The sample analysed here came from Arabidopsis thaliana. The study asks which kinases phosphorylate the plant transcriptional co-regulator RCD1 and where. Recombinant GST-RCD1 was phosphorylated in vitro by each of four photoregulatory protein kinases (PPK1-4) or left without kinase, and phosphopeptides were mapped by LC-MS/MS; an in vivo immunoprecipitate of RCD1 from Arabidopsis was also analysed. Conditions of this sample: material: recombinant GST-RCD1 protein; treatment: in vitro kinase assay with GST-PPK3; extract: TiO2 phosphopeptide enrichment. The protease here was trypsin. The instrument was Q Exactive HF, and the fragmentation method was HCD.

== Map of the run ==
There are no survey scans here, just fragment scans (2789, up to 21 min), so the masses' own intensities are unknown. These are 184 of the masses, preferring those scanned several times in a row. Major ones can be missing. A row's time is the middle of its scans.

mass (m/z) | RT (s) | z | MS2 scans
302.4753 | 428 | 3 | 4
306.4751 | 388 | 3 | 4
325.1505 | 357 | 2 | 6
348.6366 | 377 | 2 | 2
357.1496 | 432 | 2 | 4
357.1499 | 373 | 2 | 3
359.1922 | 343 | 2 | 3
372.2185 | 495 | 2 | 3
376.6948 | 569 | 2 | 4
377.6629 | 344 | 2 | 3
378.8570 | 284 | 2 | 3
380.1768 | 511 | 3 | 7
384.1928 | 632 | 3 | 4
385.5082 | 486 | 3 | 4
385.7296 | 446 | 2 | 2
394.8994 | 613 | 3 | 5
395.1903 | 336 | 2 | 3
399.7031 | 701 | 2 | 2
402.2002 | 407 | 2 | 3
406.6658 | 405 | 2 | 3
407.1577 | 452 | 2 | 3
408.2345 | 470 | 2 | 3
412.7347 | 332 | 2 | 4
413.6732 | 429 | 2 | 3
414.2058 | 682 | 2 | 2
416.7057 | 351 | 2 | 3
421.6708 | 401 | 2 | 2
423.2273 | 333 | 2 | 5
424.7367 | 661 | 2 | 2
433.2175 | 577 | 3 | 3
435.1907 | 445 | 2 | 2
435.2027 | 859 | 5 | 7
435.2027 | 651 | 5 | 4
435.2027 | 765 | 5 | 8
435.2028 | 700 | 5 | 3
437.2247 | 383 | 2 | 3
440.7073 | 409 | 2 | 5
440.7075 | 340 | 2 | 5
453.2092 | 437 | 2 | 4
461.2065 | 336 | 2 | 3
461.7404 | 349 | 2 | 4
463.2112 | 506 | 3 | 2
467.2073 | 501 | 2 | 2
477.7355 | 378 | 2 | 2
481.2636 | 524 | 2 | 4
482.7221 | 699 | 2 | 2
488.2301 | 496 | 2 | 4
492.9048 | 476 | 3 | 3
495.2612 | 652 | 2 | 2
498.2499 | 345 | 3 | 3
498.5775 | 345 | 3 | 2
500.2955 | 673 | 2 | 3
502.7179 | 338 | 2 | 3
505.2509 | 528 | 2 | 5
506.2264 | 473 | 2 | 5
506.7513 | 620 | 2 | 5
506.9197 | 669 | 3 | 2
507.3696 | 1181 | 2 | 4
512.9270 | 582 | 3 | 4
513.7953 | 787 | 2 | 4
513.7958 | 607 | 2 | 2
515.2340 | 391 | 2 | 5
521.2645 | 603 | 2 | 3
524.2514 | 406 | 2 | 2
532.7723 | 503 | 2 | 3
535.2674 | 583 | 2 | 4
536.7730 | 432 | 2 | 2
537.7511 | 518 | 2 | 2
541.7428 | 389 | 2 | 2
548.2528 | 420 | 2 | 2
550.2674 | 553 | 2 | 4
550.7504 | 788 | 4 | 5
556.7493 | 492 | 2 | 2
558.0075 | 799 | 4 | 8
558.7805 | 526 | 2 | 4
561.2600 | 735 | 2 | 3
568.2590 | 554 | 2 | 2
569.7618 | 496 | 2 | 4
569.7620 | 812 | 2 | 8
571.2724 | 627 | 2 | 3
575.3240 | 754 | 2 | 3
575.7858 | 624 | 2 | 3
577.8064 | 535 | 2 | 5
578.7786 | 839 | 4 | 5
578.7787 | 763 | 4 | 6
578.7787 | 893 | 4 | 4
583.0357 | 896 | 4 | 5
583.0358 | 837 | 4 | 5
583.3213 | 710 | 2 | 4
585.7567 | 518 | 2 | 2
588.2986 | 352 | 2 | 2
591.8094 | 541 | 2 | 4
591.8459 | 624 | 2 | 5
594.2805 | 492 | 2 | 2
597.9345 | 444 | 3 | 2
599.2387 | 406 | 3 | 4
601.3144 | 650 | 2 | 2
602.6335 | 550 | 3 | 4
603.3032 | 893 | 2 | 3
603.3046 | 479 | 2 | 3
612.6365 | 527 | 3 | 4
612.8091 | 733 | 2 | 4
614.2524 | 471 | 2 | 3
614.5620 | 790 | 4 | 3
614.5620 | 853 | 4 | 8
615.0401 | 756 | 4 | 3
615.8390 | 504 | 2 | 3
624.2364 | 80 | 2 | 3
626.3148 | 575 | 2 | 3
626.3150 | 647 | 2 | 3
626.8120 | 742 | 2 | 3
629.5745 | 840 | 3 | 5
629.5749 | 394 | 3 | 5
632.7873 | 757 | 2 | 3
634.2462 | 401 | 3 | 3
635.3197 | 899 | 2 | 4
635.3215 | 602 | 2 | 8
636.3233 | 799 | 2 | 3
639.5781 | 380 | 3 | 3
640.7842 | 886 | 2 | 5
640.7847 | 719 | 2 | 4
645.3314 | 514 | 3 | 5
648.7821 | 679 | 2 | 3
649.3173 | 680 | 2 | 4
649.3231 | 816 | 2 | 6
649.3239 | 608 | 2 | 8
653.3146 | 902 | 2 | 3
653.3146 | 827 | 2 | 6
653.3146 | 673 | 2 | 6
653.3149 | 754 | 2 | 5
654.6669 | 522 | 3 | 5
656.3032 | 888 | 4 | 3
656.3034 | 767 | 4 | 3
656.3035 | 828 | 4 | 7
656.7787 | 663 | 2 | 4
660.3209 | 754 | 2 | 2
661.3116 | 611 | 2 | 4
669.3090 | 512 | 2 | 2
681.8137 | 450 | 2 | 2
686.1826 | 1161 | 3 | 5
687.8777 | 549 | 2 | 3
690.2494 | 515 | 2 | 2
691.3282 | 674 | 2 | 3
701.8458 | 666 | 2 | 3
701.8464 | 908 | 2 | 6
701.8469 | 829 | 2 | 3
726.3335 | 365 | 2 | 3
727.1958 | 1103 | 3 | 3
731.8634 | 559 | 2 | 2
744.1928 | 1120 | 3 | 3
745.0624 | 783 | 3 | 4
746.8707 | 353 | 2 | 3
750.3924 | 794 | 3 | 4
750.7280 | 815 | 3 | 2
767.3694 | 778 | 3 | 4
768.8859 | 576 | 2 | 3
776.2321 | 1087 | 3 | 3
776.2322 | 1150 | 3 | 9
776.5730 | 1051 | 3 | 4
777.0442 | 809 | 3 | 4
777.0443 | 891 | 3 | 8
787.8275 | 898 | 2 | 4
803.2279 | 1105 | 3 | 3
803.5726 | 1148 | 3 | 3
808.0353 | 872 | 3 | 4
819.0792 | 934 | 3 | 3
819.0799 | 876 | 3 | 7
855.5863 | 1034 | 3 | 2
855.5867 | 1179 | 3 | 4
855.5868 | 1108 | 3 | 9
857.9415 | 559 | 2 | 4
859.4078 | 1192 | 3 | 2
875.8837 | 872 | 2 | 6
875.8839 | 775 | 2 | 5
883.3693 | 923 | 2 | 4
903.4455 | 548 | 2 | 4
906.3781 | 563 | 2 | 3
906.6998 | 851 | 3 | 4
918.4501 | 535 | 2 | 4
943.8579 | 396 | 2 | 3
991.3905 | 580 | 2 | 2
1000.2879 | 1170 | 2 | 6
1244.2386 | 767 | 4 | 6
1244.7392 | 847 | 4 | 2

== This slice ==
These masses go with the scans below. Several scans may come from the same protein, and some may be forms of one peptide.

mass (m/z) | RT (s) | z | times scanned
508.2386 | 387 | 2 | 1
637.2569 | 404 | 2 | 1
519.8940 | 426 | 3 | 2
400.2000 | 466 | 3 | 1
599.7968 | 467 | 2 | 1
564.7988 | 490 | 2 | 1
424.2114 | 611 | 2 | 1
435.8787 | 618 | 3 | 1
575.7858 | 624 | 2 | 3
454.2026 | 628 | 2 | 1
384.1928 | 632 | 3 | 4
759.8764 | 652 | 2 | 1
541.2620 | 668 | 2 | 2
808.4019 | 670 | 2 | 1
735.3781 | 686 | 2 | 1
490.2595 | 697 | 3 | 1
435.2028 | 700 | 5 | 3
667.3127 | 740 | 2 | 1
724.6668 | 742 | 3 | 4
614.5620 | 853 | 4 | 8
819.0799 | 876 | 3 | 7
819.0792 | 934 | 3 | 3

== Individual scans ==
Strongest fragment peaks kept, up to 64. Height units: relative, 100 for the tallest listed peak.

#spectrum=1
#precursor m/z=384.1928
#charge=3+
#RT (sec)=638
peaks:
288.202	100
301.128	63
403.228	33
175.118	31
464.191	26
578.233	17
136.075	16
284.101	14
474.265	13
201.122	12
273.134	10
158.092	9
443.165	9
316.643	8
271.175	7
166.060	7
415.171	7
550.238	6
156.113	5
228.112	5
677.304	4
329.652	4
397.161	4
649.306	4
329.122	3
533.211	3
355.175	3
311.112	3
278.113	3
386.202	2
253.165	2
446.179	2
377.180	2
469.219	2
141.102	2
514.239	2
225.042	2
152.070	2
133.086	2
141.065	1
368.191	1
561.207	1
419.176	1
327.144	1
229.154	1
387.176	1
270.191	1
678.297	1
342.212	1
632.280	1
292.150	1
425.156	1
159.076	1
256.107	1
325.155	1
Peak assignments: 136.08 = imm. Y; 158.09 = y1-NH3; 175.12 = y1; 270.19 = y2-H2O; 271.18 = y2-NH3; 273.13 = a2; 278.11 = internal YN; 288.20 = y2; 301.13 = b2; 377.18 = internal YNV; 386.20 = y3-NH3; 403.23 = y3; 415.17 = internal HYN; 446.18 = b3-H2O; 464.19 = b3; 474.27 = y4; 514.24 = internal HYNV; 550.24 = a4; 561.21 = b4-NH3; 578.23 = b4; 649.31 = a5; 677.30 = b5
Suggested sequence: YHYNVADIR
Confidence: low, 50%
Alternatives: YHYNVADLR, low, 50%
I/L variants: identical fragment masses.
Source protein: non-specific serine/threonine protein kinase (AXX17_At3g03350, A0A384KXE3)

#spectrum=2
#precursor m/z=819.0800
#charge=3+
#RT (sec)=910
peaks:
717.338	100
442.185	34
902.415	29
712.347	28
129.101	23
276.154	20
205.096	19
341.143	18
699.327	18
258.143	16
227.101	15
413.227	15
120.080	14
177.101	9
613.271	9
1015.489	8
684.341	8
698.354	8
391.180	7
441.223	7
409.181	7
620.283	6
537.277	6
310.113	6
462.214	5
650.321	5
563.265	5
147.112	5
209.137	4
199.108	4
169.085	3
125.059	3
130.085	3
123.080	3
Peak assignments: 120.08 = imm. F; 129.10 = y1-H2O; 130.09 = y1-NH3; 147.11 = y1; 177.10 = a2; 199.11 = internal PE-CO; 205.10 = b2; 227.10 = internal PE; 258.14 = y2-H2O; 276.15 = y2; 310.11 = internal HGD; 341.14 = internal PEN; 391.18 = y3; 409.18 = internal VHGD; 413.23 = a4; 441.22 = b4; 462.21 = y4; 563.27 = y5; 613.27 = b6; 620.28 = y6; 699.33 = y7-H2O; 717.34 = y7; 902.42 = y9
Suggested sequence: GFVHGDVKPENFLLGQPGTADEK
Confidence: high, 99%
Alternatives: none in contention
Source protein: non-specific serine/threonine protein kinase (AXX17_At3g03350, A0A384KXE3)

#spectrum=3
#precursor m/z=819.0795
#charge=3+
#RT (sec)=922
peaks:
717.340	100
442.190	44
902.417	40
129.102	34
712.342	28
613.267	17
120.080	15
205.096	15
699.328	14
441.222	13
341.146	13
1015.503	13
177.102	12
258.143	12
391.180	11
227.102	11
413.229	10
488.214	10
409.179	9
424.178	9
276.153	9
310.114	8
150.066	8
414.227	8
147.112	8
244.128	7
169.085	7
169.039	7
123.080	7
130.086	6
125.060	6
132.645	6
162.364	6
The same precursor as scan 2 and at about the same time. Recurring here: scan 2's b2, b4, b6, y1, y2, y3, y7 and y9.
Peak assignments: 120.08 = imm. F; 129.10 = y1-H2O; 130.09 = y1-NH3; 147.11 = y1; 177.10 = a2; 205.10 = b2; 227.10 = internal PE; 258.14 = y2-H2O; 276.15 = y2; 310.11 = internal HGD; 341.15 = internal PEN; 391.18 = y3; 409.18 = internal VHGD; 413.23 = a4; 441.22 = b4; 442.19 = internal PGTAD; 488.21 = internal PENF; 613.27 = b6; 699.33 = y7-H2O; 712.34 = b7; 717.34 = y7; 902.42 = y9; 1015.50 = y10
Suggested sequence: GFVHGDVKPENFLLGQPGTADEK
Confidence: fairly high, 90%
Alternatives: none in contention
Source protein: non-specific serine/threonine protein kinase (AXX17_At3g03350, A0A384KXE3)

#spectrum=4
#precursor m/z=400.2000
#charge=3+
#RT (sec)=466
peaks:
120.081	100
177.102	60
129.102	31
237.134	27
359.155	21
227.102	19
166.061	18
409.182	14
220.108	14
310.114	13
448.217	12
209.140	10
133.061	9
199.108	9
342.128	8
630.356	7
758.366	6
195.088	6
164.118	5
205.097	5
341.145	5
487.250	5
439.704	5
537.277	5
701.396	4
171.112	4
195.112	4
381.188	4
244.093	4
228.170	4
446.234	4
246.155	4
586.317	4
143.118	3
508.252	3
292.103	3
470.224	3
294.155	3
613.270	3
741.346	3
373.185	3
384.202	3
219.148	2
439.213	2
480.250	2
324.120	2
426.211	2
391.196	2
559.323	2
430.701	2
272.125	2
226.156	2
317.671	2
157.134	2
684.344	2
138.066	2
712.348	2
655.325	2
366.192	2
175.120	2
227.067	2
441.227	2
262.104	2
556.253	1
Relative to scan 3, the neutral mass is about 1256.64 Da lighter. Shared peaks include that scan's b2, b4, b6 and b7.
Peak assignments: 120.08 = imm. F; 133.06 = y1; 177.10 = a2; 195.09 = internal HG; 199.11 = internal PE-CO; 205.10 = b2; 209.14 = internal VH-CO; 226.16 = internal KP; 227.10 = internal PE; 228.17 = internal VK; 237.13 = internal VH; 244.09 = y2-H2O; 262.10 = y2; 272.13 = internal GDV; 294.16 = internal VHG; 310.11 = internal HGD; 341.15 = y3-H2O; 342.13 = y3-NH3; 359.16 = y3; 384.20 = internal FVH; 409.18 = internal VHGD; 439.21 = y8-H2O 2+; 439.70 = y8-NH3 2+; 441.23 = b4; 448.22 = y8 2+; 470.22 = y4-NH3; 487.25 = y4; 586.32 = y5; 613.27 = b6; 684.34 = a7; 712.35 = b7; 741.35 = y7-NH3; 758.37 = y7
Suggested sequence: GFVHGDVKPEN
Confidence: high, 99%
Alternatives: none in contention
Source protein: non-specific serine/threonine protein kinase (AXX17_At3g03350, A0A384KXE3)

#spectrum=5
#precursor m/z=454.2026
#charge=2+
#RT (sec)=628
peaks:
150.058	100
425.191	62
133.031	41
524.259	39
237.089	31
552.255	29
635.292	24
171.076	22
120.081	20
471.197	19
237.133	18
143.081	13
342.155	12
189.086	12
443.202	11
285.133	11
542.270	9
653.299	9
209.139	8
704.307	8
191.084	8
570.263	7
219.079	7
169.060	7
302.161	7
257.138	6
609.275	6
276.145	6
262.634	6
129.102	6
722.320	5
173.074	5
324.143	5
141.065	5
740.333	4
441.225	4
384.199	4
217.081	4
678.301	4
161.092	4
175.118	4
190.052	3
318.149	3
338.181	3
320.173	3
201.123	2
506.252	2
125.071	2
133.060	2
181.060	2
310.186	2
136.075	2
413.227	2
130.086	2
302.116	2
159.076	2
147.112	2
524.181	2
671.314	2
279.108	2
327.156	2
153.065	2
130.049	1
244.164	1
Peak assignments: 120.08 = imm. F; 150.06 = y1; 159.08 = a2; 169.06 = b2-H2O; 219.08 = y2-H2O; 237.09 = y2; 320.17 = internal HVT-H2O; 327.16 = b6-H2O 2+; 338.18 = internal HVT; 342.16 = internal GFH; 384.20 = internal FHV; 441.23 = internal GFHV; 443.20 = a4; 471.20 = b4; 542.27 = a5; 552.26 = b5-H2O; 570.26 = b5; 653.30 = b6-H2O; 671.31 = b6; 740.33 = b7-H2O
Suggested sequence: EGFHVTSM
Confidence: fairly high, 95%
Alternatives: none in contention
Source protein: non-specific serine/threonine protein kinase (AXX17_At3g03350, A0A384KXE3)

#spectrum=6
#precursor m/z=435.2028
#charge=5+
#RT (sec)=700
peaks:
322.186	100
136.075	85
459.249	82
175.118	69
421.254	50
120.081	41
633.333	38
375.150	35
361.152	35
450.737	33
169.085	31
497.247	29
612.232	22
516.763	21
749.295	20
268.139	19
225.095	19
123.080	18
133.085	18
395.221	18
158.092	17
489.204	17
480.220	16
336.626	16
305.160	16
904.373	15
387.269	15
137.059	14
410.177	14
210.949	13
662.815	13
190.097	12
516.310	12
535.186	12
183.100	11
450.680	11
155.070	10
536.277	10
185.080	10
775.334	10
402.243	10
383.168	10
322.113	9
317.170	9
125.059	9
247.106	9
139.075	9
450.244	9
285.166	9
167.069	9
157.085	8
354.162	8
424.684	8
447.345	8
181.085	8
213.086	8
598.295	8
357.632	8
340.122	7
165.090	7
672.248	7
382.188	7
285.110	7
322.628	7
Peak assignments: 120.08 = imm. F; 136.08 = imm. Y; 158.09 = y1-NH3; 175.12 = y1; 213.09 = internal PD; 225.10 = internal SH; 285.17 = internal QR; 305.16 = y2-NH3; 317.17 = y5 2+; 322.11 = b3-H2O; 322.19 = y2; 340.12 = b3; 375.15 = b7 2+; 395.22 = y6 2+; 410.18 = internal HSGQ; 421.25 = y3; 424.68 = b8 2+; 450.24 = y7-H2O 2+; 450.74 = y7-NH3 2+; 459.25 = y7 2+; 489.20 = b9 2+; 497.25 = internal DQRP; 516.76 = y8 2+; 536.28 = y4; 598.30 = y9 2+; 612.23 = b6; 633.33 = y5; 662.82 = y10 2+; 749.30 = b7
Suggested sequence: DSHSGQHVEYDQRPDVFR
Confidence: high, 99%
Alternatives: none in contention
Source protein: non-specific serine/threonine protein kinase (AXX17_At3g03350, A0A384KXE3)

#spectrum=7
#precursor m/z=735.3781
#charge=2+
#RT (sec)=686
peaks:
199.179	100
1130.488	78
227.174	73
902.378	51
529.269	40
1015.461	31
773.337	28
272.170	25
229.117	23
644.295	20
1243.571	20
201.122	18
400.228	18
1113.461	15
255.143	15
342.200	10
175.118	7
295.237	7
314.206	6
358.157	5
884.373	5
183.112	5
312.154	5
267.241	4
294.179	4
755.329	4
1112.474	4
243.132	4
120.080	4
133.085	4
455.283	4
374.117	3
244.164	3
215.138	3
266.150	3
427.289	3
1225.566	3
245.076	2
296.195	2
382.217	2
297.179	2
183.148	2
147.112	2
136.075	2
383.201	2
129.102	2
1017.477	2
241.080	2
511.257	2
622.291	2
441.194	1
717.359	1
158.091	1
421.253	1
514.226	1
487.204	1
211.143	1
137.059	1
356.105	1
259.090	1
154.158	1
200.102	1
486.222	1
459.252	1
Peak assignments: 158.09 = y1-NH3; 175.12 = y1; 199.18 = a2; 201.12 = internal IN[Deamidated]-CO; 215.14 = internal LE-CO; 227.17 = b2; 229.12 = internal IN[Deamidated]; 241.08 = internal EE-H2O; 243.13 = internal LE; 245.08 = internal ED; 255.14 = y2-NH3; 259.09 = internal EE; 272.17 = y2; 342.20 = internal LIN[Deamidated]; 356.11 = internal EED-H2O; 358.16 = internal N[Deamidated]LE; 374.12 = internal EED; 382.22 = y3-H2O; 383.20 = y3-NH3; 400.23 = y3; 427.29 = a4; 455.28 = b4; 511.26 = y4-H2O; 529.27 = y4; 622.29 = y10 2+; 644.30 = y5; 755.33 = y6-H2O; 773.34 = y6; 884.37 = y7-H2O; 902.38 = y7; 1015.46 = y8; 1112.47 = y9-H2O; 1113.46 = y9-NH3; 1130.49 = y9; 1225.57 = y10-H2O; 1243.57 = y10
Suggested sequence: LLIN[Deamidated]LEEDEQPR
Confidence: high, 99%
Alternatives: none in contention
Source protein: non-specific serine/threonine protein kinase (AXX17_At3g03350, A0A384KXE3)

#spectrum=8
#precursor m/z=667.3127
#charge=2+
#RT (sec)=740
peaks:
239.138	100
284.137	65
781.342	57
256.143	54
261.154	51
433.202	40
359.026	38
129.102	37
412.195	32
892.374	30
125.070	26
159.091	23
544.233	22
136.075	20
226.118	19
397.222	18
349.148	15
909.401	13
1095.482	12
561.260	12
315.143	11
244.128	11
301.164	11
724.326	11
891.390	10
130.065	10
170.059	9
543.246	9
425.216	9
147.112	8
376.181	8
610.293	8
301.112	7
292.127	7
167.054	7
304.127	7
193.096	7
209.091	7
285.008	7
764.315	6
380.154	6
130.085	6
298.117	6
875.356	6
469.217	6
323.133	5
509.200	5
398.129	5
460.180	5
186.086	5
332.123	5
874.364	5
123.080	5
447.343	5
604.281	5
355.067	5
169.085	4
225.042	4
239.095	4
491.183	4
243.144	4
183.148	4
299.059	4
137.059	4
Peak assignments: 129.10 = y1-H2O; 130.09 = y1-NH3; 136.08 = imm. Y; 147.11 = y1; 159.09 = imm. W; 186.09 = internal QG; 239.14 = b2; 243.14 = y2-H2O; 244.13 = y2-NH3; 256.14 = internal PW-CO; 261.15 = y2; 284.14 = internal PW; 292.13 = internal YQ; 301.11 = internal QGD; 315.14 = internal WQ; 349.15 = internal QGY; 376.18 = y3; 397.22 = a3; 412.20 = internal PWQ; 425.22 = b3; 433.20 = y4; 469.22 = internal PWQG; 543.25 = y5-H2O; 544.23 = y5-NH3; 561.26 = y5; 610.29 = b5; 724.33 = y6; 764.32 = y7-NH3; 781.34 = y7; 891.39 = y8-H2O; 892.37 = y8-NH3; 909.40 = y8; 1095.48 = y9
Suggested sequence: [Formyl]-LPWQGYQGDNK
Confidence: fairly high, 85%
Alternatives: other, very low, 15%
Source protein: non-specific serine/threonine protein kinase (AXX17_At3g03350, A0A384KXE3)

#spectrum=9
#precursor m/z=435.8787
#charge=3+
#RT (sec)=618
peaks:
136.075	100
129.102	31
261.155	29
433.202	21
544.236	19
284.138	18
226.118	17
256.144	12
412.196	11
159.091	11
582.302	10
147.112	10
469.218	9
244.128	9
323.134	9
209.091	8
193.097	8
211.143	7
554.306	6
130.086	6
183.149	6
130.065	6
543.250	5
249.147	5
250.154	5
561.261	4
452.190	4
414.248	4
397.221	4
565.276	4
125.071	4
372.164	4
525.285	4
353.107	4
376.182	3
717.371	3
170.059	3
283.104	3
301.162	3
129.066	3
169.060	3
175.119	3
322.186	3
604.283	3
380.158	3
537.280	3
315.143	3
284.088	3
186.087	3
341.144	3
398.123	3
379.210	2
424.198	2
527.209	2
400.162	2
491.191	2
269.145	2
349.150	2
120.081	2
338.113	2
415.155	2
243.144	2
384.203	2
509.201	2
Against scan 8, the neutral mass is about 28.00 Da lighter. Recurring here: that scan's y1, y2, y3, y4 and y5. Shifted by that mass: that scan's b2 to 211.14, b3 to 397.22, b5 to 582.30.
Peak assignments: 129.10 = y1-H2O; 130.09 = y1-NH3; 136.08 = imm. Y; 147.11 = y1; 159.09 = imm. W; 183.15 = a2; 186.09 = internal QG; 211.14 = b2; 243.14 = y2-H2O; 244.13 = y2-NH3; 256.14 = internal PW-CO; 261.16 = y2; 284.14 = internal PW; 315.14 = internal WQ; 349.15 = internal QGY; 372.16 = internal WQG; 376.18 = y3; 379.21 = b3-H2O; 397.22 = b3; 412.20 = internal PWQ; 415.16 = internal QGDN; 433.20 = y4; 469.22 = internal PWQG; 525.29 = b4; 543.25 = y5-H2O; 544.24 = y5-NH3; 554.31 = a5; 561.26 = y5; 565.28 = b5-NH3; 582.30 = b5
Suggested sequence: LPWQGYQGDNK
Confidence: high, 99%
Alternatives: none in contention
Source protein: non-specific serine/threonine protein kinase (AXX17_At3g03350, A0A384KXE3)

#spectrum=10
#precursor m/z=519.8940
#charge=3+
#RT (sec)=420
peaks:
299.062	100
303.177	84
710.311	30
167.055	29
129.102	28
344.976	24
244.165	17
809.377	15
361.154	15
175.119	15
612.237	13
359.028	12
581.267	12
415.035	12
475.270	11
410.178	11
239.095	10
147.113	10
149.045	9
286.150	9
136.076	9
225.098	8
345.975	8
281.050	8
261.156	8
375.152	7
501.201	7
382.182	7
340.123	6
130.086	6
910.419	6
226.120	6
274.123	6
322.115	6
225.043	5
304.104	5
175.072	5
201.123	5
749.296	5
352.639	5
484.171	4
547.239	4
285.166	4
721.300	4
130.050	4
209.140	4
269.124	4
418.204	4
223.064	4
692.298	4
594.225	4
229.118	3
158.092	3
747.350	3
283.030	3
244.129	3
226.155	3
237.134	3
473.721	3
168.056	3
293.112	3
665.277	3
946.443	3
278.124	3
Compared with scan 6, the neutral mass is about 614.32 Da lighter. Recurring here: scan 6's b3, b6, b7, b7 2+ and y1.
Peak assignments: 136.08 = imm. Y; 158.09 = y1-NH3; 175.07 = a2; 175.12 = y1; 285.17 = y2-H2O; 286.15 = y2-NH3; 303.18 = y2; 322.12 = b3-H2O; 340.12 = b3; 375.15 = b7 2+; 410.18 = internal HSGQ; 418.20 = y3; 473.72 = y7 2+; 581.27 = y4; 594.23 = b6-H2O; 612.24 = b6; 692.30 = y5-H2O; 710.31 = y5; 721.30 = a7; 749.30 = b7; 809.38 = y6; 946.44 = y7
Suggested sequence: DSHSGQHVEYDQR
Confidence: high, 99%
Alternatives: none in contention
Source protein: non-specific serine/threonine protein kinase (AXX17_At3g03350, A0A384KXE3)

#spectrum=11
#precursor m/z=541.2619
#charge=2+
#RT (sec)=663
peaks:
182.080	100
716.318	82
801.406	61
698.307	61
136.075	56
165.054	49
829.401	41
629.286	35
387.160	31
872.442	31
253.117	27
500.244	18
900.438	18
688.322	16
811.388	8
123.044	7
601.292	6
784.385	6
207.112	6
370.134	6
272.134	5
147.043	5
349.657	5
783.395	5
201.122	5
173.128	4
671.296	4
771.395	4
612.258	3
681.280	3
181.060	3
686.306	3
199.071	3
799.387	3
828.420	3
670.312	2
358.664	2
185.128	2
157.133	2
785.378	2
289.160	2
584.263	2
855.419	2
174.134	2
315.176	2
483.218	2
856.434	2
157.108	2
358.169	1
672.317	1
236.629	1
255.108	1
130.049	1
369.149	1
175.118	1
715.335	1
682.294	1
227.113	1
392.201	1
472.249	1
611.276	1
Peak assignments: 136.08 = imm. Y; 157.13 = internal LA-CO; 173.13 = internal SL-CO; 182.08 = y1; 185.13 = internal LA; 201.12 = internal SL; 253.12 = y2; 255.11 = b2-NH3; 272.13 = b2; 349.66 = b6-H2O 2+; 358.66 = b6 2+; 369.15 = b3-H2O; 370.13 = b3-NH3; 387.16 = b3; 472.25 = a4; 483.22 = b4-NH3; 500.24 = b4; 601.29 = a5; 611.28 = b5-H2O; 612.26 = b5-NH3; 629.29 = b5; 688.32 = a6; 698.31 = b6-H2O; 716.32 = b6; 801.41 = a7; 811.39 = b7-H2O; 829.40 = b7; 872.44 = a8; 900.44 = b8
Suggested sequence: RDDLESLAY
Confidence: high, 99%
Alternatives: none in contention
Source protein: non-specific serine/threonine protein kinase (AXX17_At3g03350, A0A384KXE3)

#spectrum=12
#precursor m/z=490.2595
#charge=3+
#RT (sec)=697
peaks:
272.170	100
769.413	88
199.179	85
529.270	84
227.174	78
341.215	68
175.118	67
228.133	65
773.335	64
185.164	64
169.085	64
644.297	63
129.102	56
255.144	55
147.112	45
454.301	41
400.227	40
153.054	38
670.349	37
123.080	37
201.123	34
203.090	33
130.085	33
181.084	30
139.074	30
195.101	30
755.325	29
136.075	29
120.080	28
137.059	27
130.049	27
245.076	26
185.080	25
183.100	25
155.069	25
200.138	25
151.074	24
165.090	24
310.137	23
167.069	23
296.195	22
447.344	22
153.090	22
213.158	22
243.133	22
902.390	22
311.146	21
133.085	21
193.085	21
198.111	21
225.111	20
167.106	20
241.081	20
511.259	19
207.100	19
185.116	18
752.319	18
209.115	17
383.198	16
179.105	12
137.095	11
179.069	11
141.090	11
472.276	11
Relative to scan 7, the neutral mass is about 0.98 Da lighter. Recurring here: scan 7's b2, y1, y2, y3, y4, y5 and y6. Shifted by that mass: scan 7's b4 to 454.30.
Peak assignments: 175.12 = y1; 199.18 = a2; 227.17 = b2; 255.14 = y2-NH3; 272.17 = y2; 341.22 = internal LIN; 383.20 = y3-NH3; 400.23 = y3; 454.30 = b4; 511.26 = y4-H2O; 529.27 = y4; 644.30 = y5; 755.33 = y6-H2O; 773.34 = y6
Suggested sequence: LLINLEEDEQPR
Confidence: high, 99%
Alternatives: none in contention
Source protein: non-specific serine/threonine protein kinase (AXX17_At3g03350, A0A384KXE3)

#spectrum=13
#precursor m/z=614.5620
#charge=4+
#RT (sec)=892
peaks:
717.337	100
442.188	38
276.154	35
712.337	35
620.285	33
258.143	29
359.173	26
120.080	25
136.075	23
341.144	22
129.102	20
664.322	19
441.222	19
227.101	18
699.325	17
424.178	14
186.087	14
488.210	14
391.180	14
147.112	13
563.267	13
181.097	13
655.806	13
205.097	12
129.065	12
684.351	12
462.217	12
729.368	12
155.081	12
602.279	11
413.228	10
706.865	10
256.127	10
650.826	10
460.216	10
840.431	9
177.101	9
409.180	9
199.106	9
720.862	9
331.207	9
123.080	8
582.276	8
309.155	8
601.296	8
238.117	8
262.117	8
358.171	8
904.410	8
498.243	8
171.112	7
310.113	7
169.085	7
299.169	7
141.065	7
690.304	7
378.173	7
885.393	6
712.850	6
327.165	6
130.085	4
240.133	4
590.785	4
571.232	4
The same neutral mass as scan 2, at another charge and at about the same time. The peaks in common include that scan's b4, y1, y2, y3, y4, y5, y6 and y7.
Peak assignments: 120.08 = imm. F; 129.10 = y1-H2O; 130.09 = y1-NH3; 147.11 = y1; 155.08 = internal PG; 171.11 = internal LG; 177.10 = a2; 186.09 = internal GQ; 199.11 = internal PE-CO; 205.10 = b2; 227.10 = internal PE; 238.12 = internal PGT-H2O; 256.13 = internal PGT; 258.14 = y2-H2O; 262.12 = internal NF; 276.15 = y2; 299.17 = internal LGQ; 310.11 = internal HGD; 327.17 = internal PGTA; 341.14 = internal PEN; 359.17 = y7 2+; 391.18 = y3; 409.18 = internal VHGD; 413.23 = a4; 441.22 = b4; 442.19 = internal PGTAD; 462.22 = y4; 488.21 = internal PENF; 498.24 = b5; 563.27 = y5; 571.23 = internal PGTADE; 582.28 = b11-NH3 2+; 590.79 = b11 2+; 601.30 = internal PENFL; 602.28 = y6-H2O; 620.29 = y6; 655.81 = b12-NH3 2+; 664.32 = b12 2+; 699.33 = y7-H2O; 712.34 = b7; 717.34 = y7; 720.86 = b13 2+; 840.43 = b8; 885.39 = y9-NH3
Suggested sequence: GFVHGDVKPENFLLGQPGTADEK
Confidence: high, 99%
Alternatives: none in contention
Source protein: non-specific serine/threonine protein kinase (AXX17_At3g03350, A0A384KXE3)

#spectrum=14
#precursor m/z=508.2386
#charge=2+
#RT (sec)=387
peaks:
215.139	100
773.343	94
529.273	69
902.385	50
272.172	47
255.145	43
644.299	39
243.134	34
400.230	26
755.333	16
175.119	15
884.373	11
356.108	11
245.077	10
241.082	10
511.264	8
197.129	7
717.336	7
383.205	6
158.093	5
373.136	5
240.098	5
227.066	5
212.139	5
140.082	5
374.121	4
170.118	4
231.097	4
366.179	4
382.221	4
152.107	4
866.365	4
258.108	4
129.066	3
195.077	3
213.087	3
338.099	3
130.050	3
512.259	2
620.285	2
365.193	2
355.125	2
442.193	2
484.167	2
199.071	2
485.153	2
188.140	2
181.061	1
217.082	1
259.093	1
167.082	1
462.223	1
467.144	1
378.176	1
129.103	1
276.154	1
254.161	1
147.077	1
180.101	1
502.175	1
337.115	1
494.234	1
Compared with scan 12, this peptide measures about 453.29 Da lighter. The peaks in common include scan 12's y1, y2, y3, y4, y5 and y6.
Peak assignments: 158.09 = y1-NH3; 175.12 = y1; 215.14 = a2; 217.08 = internal ED-CO; 227.07 = internal ED-H2O; 231.10 = internal EE-CO; 240.10 = internal EQ-H2O; 241.08 = internal EE-H2O; 243.13 = b2; 245.08 = internal ED; 254.16 = y2-H2O; 255.15 = y2-NH3; 258.11 = internal EQ; 259.09 = internal EE; 272.17 = y2; 355.13 = internal DEQ-H2O; 356.11 = internal EED-H2O; 373.14 = internal DEQ; 374.12 = internal EED; 382.22 = y3-H2O; 383.21 = y3-NH3; 400.23 = y3; 502.18 = internal EDEQ; 511.26 = y4-H2O; 529.27 = y4; 644.30 = y5; 755.33 = y6-H2O; 773.34 = y6; 884.37 = y7-H2O; 902.39 = y7
Suggested sequence: LEEDEQPR
Confidence: high, 99%
Alternatives: none in contention
Source protein: non-specific serine/threonine protein kinase (AXX17_At3g03350, A0A384KXE3)

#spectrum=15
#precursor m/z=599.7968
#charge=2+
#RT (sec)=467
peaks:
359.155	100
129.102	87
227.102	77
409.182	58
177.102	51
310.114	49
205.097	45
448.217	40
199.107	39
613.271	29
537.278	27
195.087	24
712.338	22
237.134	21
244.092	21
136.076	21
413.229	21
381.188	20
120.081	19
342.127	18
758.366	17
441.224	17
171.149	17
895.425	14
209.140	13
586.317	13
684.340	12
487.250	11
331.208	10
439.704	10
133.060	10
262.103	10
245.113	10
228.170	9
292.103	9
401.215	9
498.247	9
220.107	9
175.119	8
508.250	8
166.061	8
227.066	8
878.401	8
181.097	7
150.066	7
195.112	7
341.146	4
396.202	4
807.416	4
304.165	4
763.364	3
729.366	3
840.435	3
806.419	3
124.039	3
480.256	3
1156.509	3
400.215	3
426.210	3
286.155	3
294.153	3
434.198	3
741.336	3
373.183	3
Same neutral mass as scan 4, in a different charge state and at about the same time. Shared peaks include that scan's b7, y1, y2, y3, y4, y5, y7 and y8 2+.
Peak assignments: 120.08 = imm. F; 133.06 = y1; 177.10 = a2; 195.09 = internal HG; 199.11 = internal PE-CO; 205.10 = b2; 209.14 = internal VH-CO; 227.10 = internal PE; 228.17 = internal VK; 237.13 = internal VH; 244.09 = y2-H2O; 262.10 = y2; 286.16 = b3-H2O; 304.17 = b3; 310.11 = internal HGD; 341.15 = y3-H2O; 342.13 = y3-NH3; 359.16 = y3; 409.18 = internal VHGD; 413.23 = a4; 439.70 = y8-NH3 2+; 441.22 = b4; 448.22 = y8 2+; 487.25 = y4; 498.25 = b5; 586.32 = y5; 613.27 = b6; 684.34 = a7; 712.34 = b7; 741.34 = y7-NH3; 758.37 = y7; 840.44 = b8; 878.40 = y8-NH3; 895.43 = y8
Suggested sequence: GFVHGDVKPEN
Confidence: high, 99%
Alternatives: none in contention
Source protein: non-specific serine/threonine protein kinase (AXX17_At3g03350, A0A384KXE3)

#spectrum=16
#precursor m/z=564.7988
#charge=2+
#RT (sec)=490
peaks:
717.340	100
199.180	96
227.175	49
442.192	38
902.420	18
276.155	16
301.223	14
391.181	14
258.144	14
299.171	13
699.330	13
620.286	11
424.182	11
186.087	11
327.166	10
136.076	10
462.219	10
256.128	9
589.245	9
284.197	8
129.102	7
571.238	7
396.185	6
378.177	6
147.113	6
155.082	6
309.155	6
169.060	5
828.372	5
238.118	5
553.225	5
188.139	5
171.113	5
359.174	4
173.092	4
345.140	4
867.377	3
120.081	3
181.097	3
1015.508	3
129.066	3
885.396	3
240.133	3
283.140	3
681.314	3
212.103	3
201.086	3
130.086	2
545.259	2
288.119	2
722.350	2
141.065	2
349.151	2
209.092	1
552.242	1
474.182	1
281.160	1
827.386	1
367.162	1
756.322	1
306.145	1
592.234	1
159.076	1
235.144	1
Relative to scan 3, the neutral mass is about 1326.63 Da lighter. Shared peaks include scan 3's y1, y2, y3, y7, y9 and y10.
Peak assignments: 129.10 = y1-H2O; 130.09 = y1-NH3; 141.07 = internal GT-H2O; 147.11 = y1; 155.08 = internal PG; 159.08 = internal GT; 171.11 = internal LG; 173.09 = internal TA; 186.09 = internal GQ; 199.18 = a2; 227.18 = b2; 238.12 = internal PGT-H2O; 256.13 = internal PGT; 258.14 = y2-H2O; 276.16 = y2; 283.14 = internal GQP; 284.20 = b3; 288.12 = internal TAD; 299.17 = internal LGQ; 327.17 = internal PGTA; 345.14 = internal GTAD; 359.17 = y7 2+; 391.18 = y3; 442.19 = internal PGTAD; 462.22 = y4; 545.26 = y5-H2O; 571.24 = internal PGTADE; 620.29 = y6; 699.33 = y7-H2O; 717.34 = y7; 827.39 = y8-H2O; 828.37 = y8-NH3; 885.40 = y9-NH3; 902.42 = y9; 1015.51 = y10
Suggested sequence: LLGQPGTADEK
Confidence: high, 99%
Alternatives: none in contention
Source protein: non-specific serine/threonine protein kinase (AXX17_At3g03350, A0A384KXE3)

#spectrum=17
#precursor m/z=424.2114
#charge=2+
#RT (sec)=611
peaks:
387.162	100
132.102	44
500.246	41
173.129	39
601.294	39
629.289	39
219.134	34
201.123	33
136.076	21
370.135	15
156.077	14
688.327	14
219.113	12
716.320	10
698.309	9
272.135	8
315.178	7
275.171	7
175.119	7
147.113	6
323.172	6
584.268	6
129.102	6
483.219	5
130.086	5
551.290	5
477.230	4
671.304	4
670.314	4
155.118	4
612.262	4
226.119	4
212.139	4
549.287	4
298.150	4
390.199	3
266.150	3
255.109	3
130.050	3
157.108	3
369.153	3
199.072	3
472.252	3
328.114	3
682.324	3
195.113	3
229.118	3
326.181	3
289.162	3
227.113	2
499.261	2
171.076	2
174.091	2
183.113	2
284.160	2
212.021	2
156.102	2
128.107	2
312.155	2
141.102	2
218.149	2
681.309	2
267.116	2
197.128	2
Compared with scan 11, the neutral mass is about 234.10 Da lighter. Recurring here: that scan's b2, b3, b4, b5 and b6.
Peak assignments: 132.10 = y1; 201.12 = y2-H2O; 219.13 = y2; 229.12 = internal DL; 255.11 = b2-NH3; 272.14 = b2; 369.15 = b3-H2O; 370.14 = b3-NH3; 387.16 = b3; 472.25 = a4; 483.22 = b4-NH3; 500.25 = b4; 601.29 = a5; 612.26 = b5-NH3; 629.29 = b5; 688.33 = a6; 698.31 = b6-H2O; 716.32 = b6
Suggested sequence: RDDLESL
Confidence: high, 98%
Alternatives: none in contention
Source protein: non-specific serine/threonine protein kinase (AXX17_At3g03350, A0A384KXE3) (or a close relative)

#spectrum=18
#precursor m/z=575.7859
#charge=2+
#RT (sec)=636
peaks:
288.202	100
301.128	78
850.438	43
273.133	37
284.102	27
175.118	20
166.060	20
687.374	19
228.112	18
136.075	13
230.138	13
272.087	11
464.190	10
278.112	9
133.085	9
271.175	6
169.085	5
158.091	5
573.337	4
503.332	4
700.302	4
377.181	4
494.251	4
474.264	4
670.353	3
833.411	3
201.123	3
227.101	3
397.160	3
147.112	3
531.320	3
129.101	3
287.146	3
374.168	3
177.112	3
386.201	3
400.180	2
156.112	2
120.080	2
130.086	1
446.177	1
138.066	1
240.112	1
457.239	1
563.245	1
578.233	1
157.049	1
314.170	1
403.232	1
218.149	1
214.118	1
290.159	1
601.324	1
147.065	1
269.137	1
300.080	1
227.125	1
Peak assignments: 136.08 = imm. Y; 158.09 = y1-NH3; 175.12 = y1; 214.12 = internal NV; 271.18 = y2-NH3; 273.13 = a2; 278.11 = internal YN; 288.20 = y2; 301.13 = b2; 377.18 = internal YNV; 386.20 = y3-NH3; 400.18 = internal NVAD; 403.23 = y3; 446.18 = b3-H2O; 457.24 = y4-NH3; 464.19 = b3; 474.26 = y4; 494.25 = y8 2+; 573.34 = y5; 578.23 = b4; 670.35 = y6-NH3; 687.37 = y6; 833.41 = y7-NH3; 850.44 = y7
Suggested sequence: YHYNVADIR
Confidence: low, 50%
Alternatives: YHYNVADLR, low, 50%
I/L variants: identical fragment masses.
Source protein: non-specific serine/threonine protein kinase (AXX17_At3g03350, A0A384KXE3)

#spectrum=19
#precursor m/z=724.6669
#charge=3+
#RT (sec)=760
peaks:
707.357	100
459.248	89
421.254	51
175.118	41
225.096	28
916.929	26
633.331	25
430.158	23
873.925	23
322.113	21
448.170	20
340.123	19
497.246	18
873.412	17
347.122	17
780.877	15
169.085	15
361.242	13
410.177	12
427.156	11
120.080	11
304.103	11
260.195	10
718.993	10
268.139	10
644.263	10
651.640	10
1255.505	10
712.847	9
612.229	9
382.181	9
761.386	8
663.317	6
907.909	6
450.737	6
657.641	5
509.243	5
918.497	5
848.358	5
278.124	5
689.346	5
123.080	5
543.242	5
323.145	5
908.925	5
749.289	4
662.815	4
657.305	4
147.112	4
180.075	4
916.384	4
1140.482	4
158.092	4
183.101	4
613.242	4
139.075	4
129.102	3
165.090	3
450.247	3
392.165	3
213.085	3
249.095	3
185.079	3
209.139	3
Same neutral mass as scan 6, at another charge. Recurring here: that scan's b3, b6, b7, y1, y3, y5, y7 2+ and y10 2+.
Peak assignments: 120.08 = imm. F; 158.09 = y1-NH3; 175.12 = y1; 213.09 = internal PD; 225.10 = internal SH; 322.11 = b3-H2O; 323.15 = internal GQH; 340.12 = b3; 410.18 = internal HSGQ; 421.25 = y3; 427.16 = b4; 450.25 = y7-H2O 2+; 450.74 = y7-NH3 2+; 459.25 = y7 2+; 497.25 = internal DQRP; 612.23 = b6; 633.33 = y5; 657.31 = y16 3+; 657.64 = y16 3+ iso1; 662.82 = y10 2+; 663.32 = y10 2+ iso1; 718.99 = precursor-NH3 3+; 749.29 = b7; 780.88 = y12 2+; 848.36 = b8; 873.41 = y14 2+; 916.93 = y15 2+; 1255.51 = b11
Suggested sequence: DSHSGQHVEYDQRPDVFR
Confidence: high, 99%
Alternatives: none in contention
Source protein: non-specific serine/threonine protein kinase (AXX17_At3g03350, A0A384KXE3)

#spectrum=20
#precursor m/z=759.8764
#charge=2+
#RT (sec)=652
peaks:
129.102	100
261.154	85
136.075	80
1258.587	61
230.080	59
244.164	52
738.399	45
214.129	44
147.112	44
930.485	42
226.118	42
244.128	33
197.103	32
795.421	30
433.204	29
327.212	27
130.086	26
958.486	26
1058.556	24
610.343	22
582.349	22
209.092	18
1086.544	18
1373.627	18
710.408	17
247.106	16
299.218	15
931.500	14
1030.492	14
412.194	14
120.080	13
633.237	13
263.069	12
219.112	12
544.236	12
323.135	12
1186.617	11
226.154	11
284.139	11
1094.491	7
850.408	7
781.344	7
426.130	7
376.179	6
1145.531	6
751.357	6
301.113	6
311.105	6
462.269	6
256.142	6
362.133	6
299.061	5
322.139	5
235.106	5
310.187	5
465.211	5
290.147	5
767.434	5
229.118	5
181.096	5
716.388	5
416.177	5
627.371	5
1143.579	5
Against scan 9, this peptide measures about 213.12 Da heavier. The peaks in common include scan 9's y1, y2, y3 and y4. Shifted by that mass: scan 9's b3 to 610.34 (b5 here), b4 to 738.40 (b6 here), b5 to 795.42 (b7 here).
Peak assignments: 129.10 = y1-H2O; 130.09 = y1-NH3; 136.08 = imm. Y; 147.11 = y1; 197.10 = b2-NH3; 214.13 = b2; 244.13 = y2-NH3; 256.14 = internal PW-CO; 261.15 = y2; 284.14 = internal PW; 299.22 = a3; 301.11 = internal QGD; 310.19 = b3-NH3; 327.21 = b3; 376.18 = y3; 412.19 = internal PWQ; 416.18 = y4-NH3; 433.20 = y4; 544.24 = y5-NH3; 582.35 = a5; 610.34 = b5; 710.41 = a6; 738.40 = b6; 751.36 = precursor-NH3 2+; 781.34 = y7; 795.42 = b7; 930.49 = a8; 958.49 = b8; 1086.54 = b9; 1258.59 = b11
Suggested sequence: GRLPWQGYQGDNK
Confidence: high, 99%
Alternatives: none in contention
Source protein: non-specific serine/threonine protein kinase (AXX17_At3g03350, A0A384KXE3)

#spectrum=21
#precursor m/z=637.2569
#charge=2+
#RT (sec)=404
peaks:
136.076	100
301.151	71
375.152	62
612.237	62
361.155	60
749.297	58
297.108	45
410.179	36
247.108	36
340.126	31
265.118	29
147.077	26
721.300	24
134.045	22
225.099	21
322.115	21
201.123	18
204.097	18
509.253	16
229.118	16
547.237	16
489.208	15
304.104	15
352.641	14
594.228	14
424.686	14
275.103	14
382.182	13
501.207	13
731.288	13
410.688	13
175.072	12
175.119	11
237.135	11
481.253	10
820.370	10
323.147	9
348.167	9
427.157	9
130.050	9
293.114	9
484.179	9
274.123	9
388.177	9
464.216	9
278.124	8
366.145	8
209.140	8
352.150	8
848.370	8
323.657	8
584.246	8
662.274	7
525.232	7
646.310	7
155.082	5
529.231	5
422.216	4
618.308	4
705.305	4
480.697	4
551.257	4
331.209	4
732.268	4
Relative to scan 10, the neutral mass is about 284.16 Da lighter. The peaks in common include scan 10's b3, b6, b7 and b7 2+. Shifted by that mass: that scan's y3 to 134.05 (y1 here), y4 to 297.11 (y2 here), y7 to 662.27 (y5 here).
Peak assignments: 134.05 = y1; 136.08 = imm. Y; 175.07 = a2; 201.12 = internal VE-CO; 209.14 = internal HV-CO; 225.10 = internal SH; 229.12 = internal VE; 237.14 = internal HV; 265.12 = internal EY-CO; 275.10 = internal EY-H2O; 293.11 = internal EY; 297.11 = y2; 322.12 = b3-H2O; 323.15 = internal GQH; 340.13 = b3; 366.15 = b7-H2O 2+; 375.15 = b7 2+; 410.18 = internal HSGQ; 422.22 = internal GQHV; 424.69 = b8 2+; 427.16 = b4; 480.70 = b9-NH3 2+; 484.18 = b5; 489.21 = b9 2+; 584.25 = a6; 594.23 = b6-H2O; 612.24 = b6; 662.27 = y5; 721.30 = a7; 731.29 = b7-H2O; 732.27 = b7-NH3; 749.30 = b7; 820.37 = a8; 848.37 = b8
Suggested sequence: DSHSGQHVEYD
Confidence: high, 99%
Alternatives: none in contention
Source protein: non-specific serine/threonine protein kinase (AXX17_At3g03350, A0A384KXE3)

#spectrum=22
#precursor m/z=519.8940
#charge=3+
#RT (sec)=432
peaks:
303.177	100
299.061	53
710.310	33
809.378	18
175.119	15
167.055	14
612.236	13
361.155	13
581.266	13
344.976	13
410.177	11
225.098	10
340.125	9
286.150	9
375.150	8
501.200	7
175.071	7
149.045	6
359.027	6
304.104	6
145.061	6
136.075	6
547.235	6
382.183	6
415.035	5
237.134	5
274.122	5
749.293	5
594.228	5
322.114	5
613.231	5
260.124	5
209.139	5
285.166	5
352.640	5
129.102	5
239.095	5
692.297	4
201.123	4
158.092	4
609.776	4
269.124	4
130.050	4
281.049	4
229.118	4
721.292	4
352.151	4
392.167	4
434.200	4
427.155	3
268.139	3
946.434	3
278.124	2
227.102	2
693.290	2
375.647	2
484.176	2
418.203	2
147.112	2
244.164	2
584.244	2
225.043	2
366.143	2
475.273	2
Same precursor as scan 10 and at about the same time. Recurring here: that scan's b7 2+, y1, y2, y3, y4, y5, y6 and y7.
Peak assignments: 136.08 = imm. Y; 145.06 = internal SG; 158.09 = y1-NH3; 175.07 = a2; 175.12 = y1; 201.12 = internal VE-CO; 209.14 = internal HV-CO; 225.10 = internal SH; 229.12 = internal VE; 237.13 = internal HV; 285.17 = y2-H2O; 286.15 = y2-NH3; 303.18 = y2; 322.11 = b3-H2O; 340.13 = b3; 366.14 = b7-H2O 2+; 375.15 = b7 2+; 410.18 = internal HSGQ; 418.20 = y3; 427.16 = b4; 484.18 = b5; 581.27 = y4; 584.24 = a6; 594.23 = b6-H2O; 609.78 = y10 2+; 612.24 = b6; 692.30 = y5-H2O; 710.31 = y5; 749.29 = b7; 809.38 = y6; 946.43 = y7
Suggested sequence: DSHSGQHVEYDQR
Confidence: high, 99%
Alternatives: none in contention
Source protein: non-specific serine/threonine protein kinase (AXX17_At3g03350, A0A384KXE3)

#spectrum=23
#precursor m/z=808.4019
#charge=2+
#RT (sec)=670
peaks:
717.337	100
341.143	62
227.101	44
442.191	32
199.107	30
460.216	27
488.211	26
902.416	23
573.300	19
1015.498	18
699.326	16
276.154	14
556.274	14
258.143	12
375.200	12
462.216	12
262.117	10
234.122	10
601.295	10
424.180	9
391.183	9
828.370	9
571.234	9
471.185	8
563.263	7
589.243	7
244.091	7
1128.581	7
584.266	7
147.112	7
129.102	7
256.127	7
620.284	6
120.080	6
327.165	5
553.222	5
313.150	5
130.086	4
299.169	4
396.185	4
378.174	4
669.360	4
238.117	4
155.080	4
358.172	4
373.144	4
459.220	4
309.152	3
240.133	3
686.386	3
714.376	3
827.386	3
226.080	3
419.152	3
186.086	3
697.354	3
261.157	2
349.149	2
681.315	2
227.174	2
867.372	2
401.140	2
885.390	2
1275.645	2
Relative to scan 16, the neutral mass is about 487.21 Da heavier. Recurring here: that scan's y1, y2, y3, y4, y6, y7, y9 and y10. Shifted by that mass: scan 16's b2 to 714.38 (b6 here).
Peak assignments: 120.08 = imm. F; 129.10 = y1-H2O; 130.09 = y1-NH3; 147.11 = y1; 155.08 = internal PG; 186.09 = internal GQ; 199.11 = a2; 226.08 = internal EN-H2O; 227.10 = b2; 227.17 = internal LL; 234.12 = internal NF-CO; 238.12 = internal PGT-H2O; 244.09 = internal EN; 256.13 = internal PGT; 258.14 = y2-H2O; 261.16 = internal FL; 262.12 = internal NF; 276.15 = y2; 299.17 = internal LGQ; 313.15 = a3; 327.17 = internal PGTA; 341.14 = b3; 375.20 = internal NFL; 391.18 = y3; 442.19 = internal PGTAD; 460.22 = a4; 462.22 = y4; 471.19 = b4-NH3; 488.21 = b4; 563.26 = y5; 571.23 = internal PGTADE; 573.30 = a5; 584.27 = b5-NH3; 601.30 = b5; 620.28 = y6; 686.39 = a6; 697.35 = b6-NH3; 699.33 = y7-H2O; 714.38 = b6; 717.34 = y7; 827.39 = y8-H2O; 828.37 = y8-NH3; 885.39 = y9-NH3; 902.42 = y9; 1015.50 = y10; 1128.58 = y11; 1275.65 = y12
Suggested sequence: PENFLLGQPGTADEK
Confidence: high, 99%
Alternatives: none in contention
Source protein: non-specific serine/threonine protein kinase (AXX17_At3g03350, A0A384KXE3)

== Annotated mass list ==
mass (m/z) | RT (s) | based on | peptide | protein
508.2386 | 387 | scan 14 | LEEDEQPR | non-specific serine/threonine protein kinase (A0A384KXE3)
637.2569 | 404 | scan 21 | DSHSGQHVEYD | non-specific serine/threonine protein kinase (A0A384KXE3)
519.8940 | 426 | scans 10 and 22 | DSHSGQHVEYDQR | non-specific serine/threonine protein kinase (A0A384KXE3)
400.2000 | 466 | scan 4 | GFVHGDVKPEN | non-specific serine/threonine protein kinase (A0A384KXE3)
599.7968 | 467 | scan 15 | GFVHGDVKPEN | non-specific serine/threonine protein kinase (A0A384KXE3)
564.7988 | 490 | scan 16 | LLGQPGTADEK | non-specific serine/threonine protein kinase (A0A384KXE3)
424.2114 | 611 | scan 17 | RDDLESL | non-specific serine/threonine protein kinase (A0A384KXE3) (or a close relative)
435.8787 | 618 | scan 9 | LPWQGYQGDNK | non-specific serine/threonine protein kinase (A0A384KXE3)
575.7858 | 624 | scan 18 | YHYNVADIR (I or L uncertain) | non-specific serine/threonine protein kinase (A0A384KXE3)
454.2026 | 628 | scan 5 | EGFHVTSM | non-specific serine/threonine protein kinase (A0A384KXE3)
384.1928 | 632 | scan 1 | YHYNVADIR (I or L uncertain) | non-specific serine/threonine protein kinase (A0A384KXE3)
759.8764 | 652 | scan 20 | GRLPWQGYQGDNK | non-specific serine/threonine protein kinase (A0A384KXE3)
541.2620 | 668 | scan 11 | RDDLESLAY | non-specific serine/threonine protein kinase (A0A384KXE3)
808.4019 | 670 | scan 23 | PENFLLGQPGTADEK | non-specific serine/threonine protein kinase (A0A384KXE3)
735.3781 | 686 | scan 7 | LLIN[Deamidated]LEEDEQPR | non-specific serine/threonine protein kinase (A0A384KXE3)
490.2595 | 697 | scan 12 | LLINLEEDEQPR | non-specific serine/threonine protein kinase (A0A384KXE3)
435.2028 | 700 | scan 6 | DSHSGQHVEYDQRPDVFR | non-specific serine/threonine protein kinase (A0A384KXE3)
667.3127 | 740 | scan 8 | [Formyl]-LPWQGYQGDNK | non-specific serine/threonine protein kinase (A0A384KXE3)
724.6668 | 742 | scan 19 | DSHSGQHVEYDQRPDVFR | non-specific serine/threonine protein kinase (A0A384KXE3)
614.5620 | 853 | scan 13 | GFVHGDVKPENFLLGQPGTADEK | non-specific serine/threonine protein kinase (A0A384KXE3)
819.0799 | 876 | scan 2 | GFVHGDVKPENFLLGQPGTADEK | non-specific serine/threonine protein kinase (A0A384KXE3)
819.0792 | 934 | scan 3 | GFVHGDVKPENFLLGQPGTADEK | non-specific serine/threonine protein kinase (A0A384KXE3)

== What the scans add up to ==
- Scans 1, 2, 3, 4, 5, 6, 7, 8, 9, 10, 11, 12, 13, 14, 15, 16, 17, 18, 19, 20, 21, 22 and 23: 15 peptides of non-specific serine/threonine protein kinase (AXX17_At3g03350, A0A384KXE3). These scans cover residues 264-286, 301-318, 337-345, 353-365, 442-453, 479-487 and 592-599 of its 701 residues. 1 of the peptides could also come from a close relative.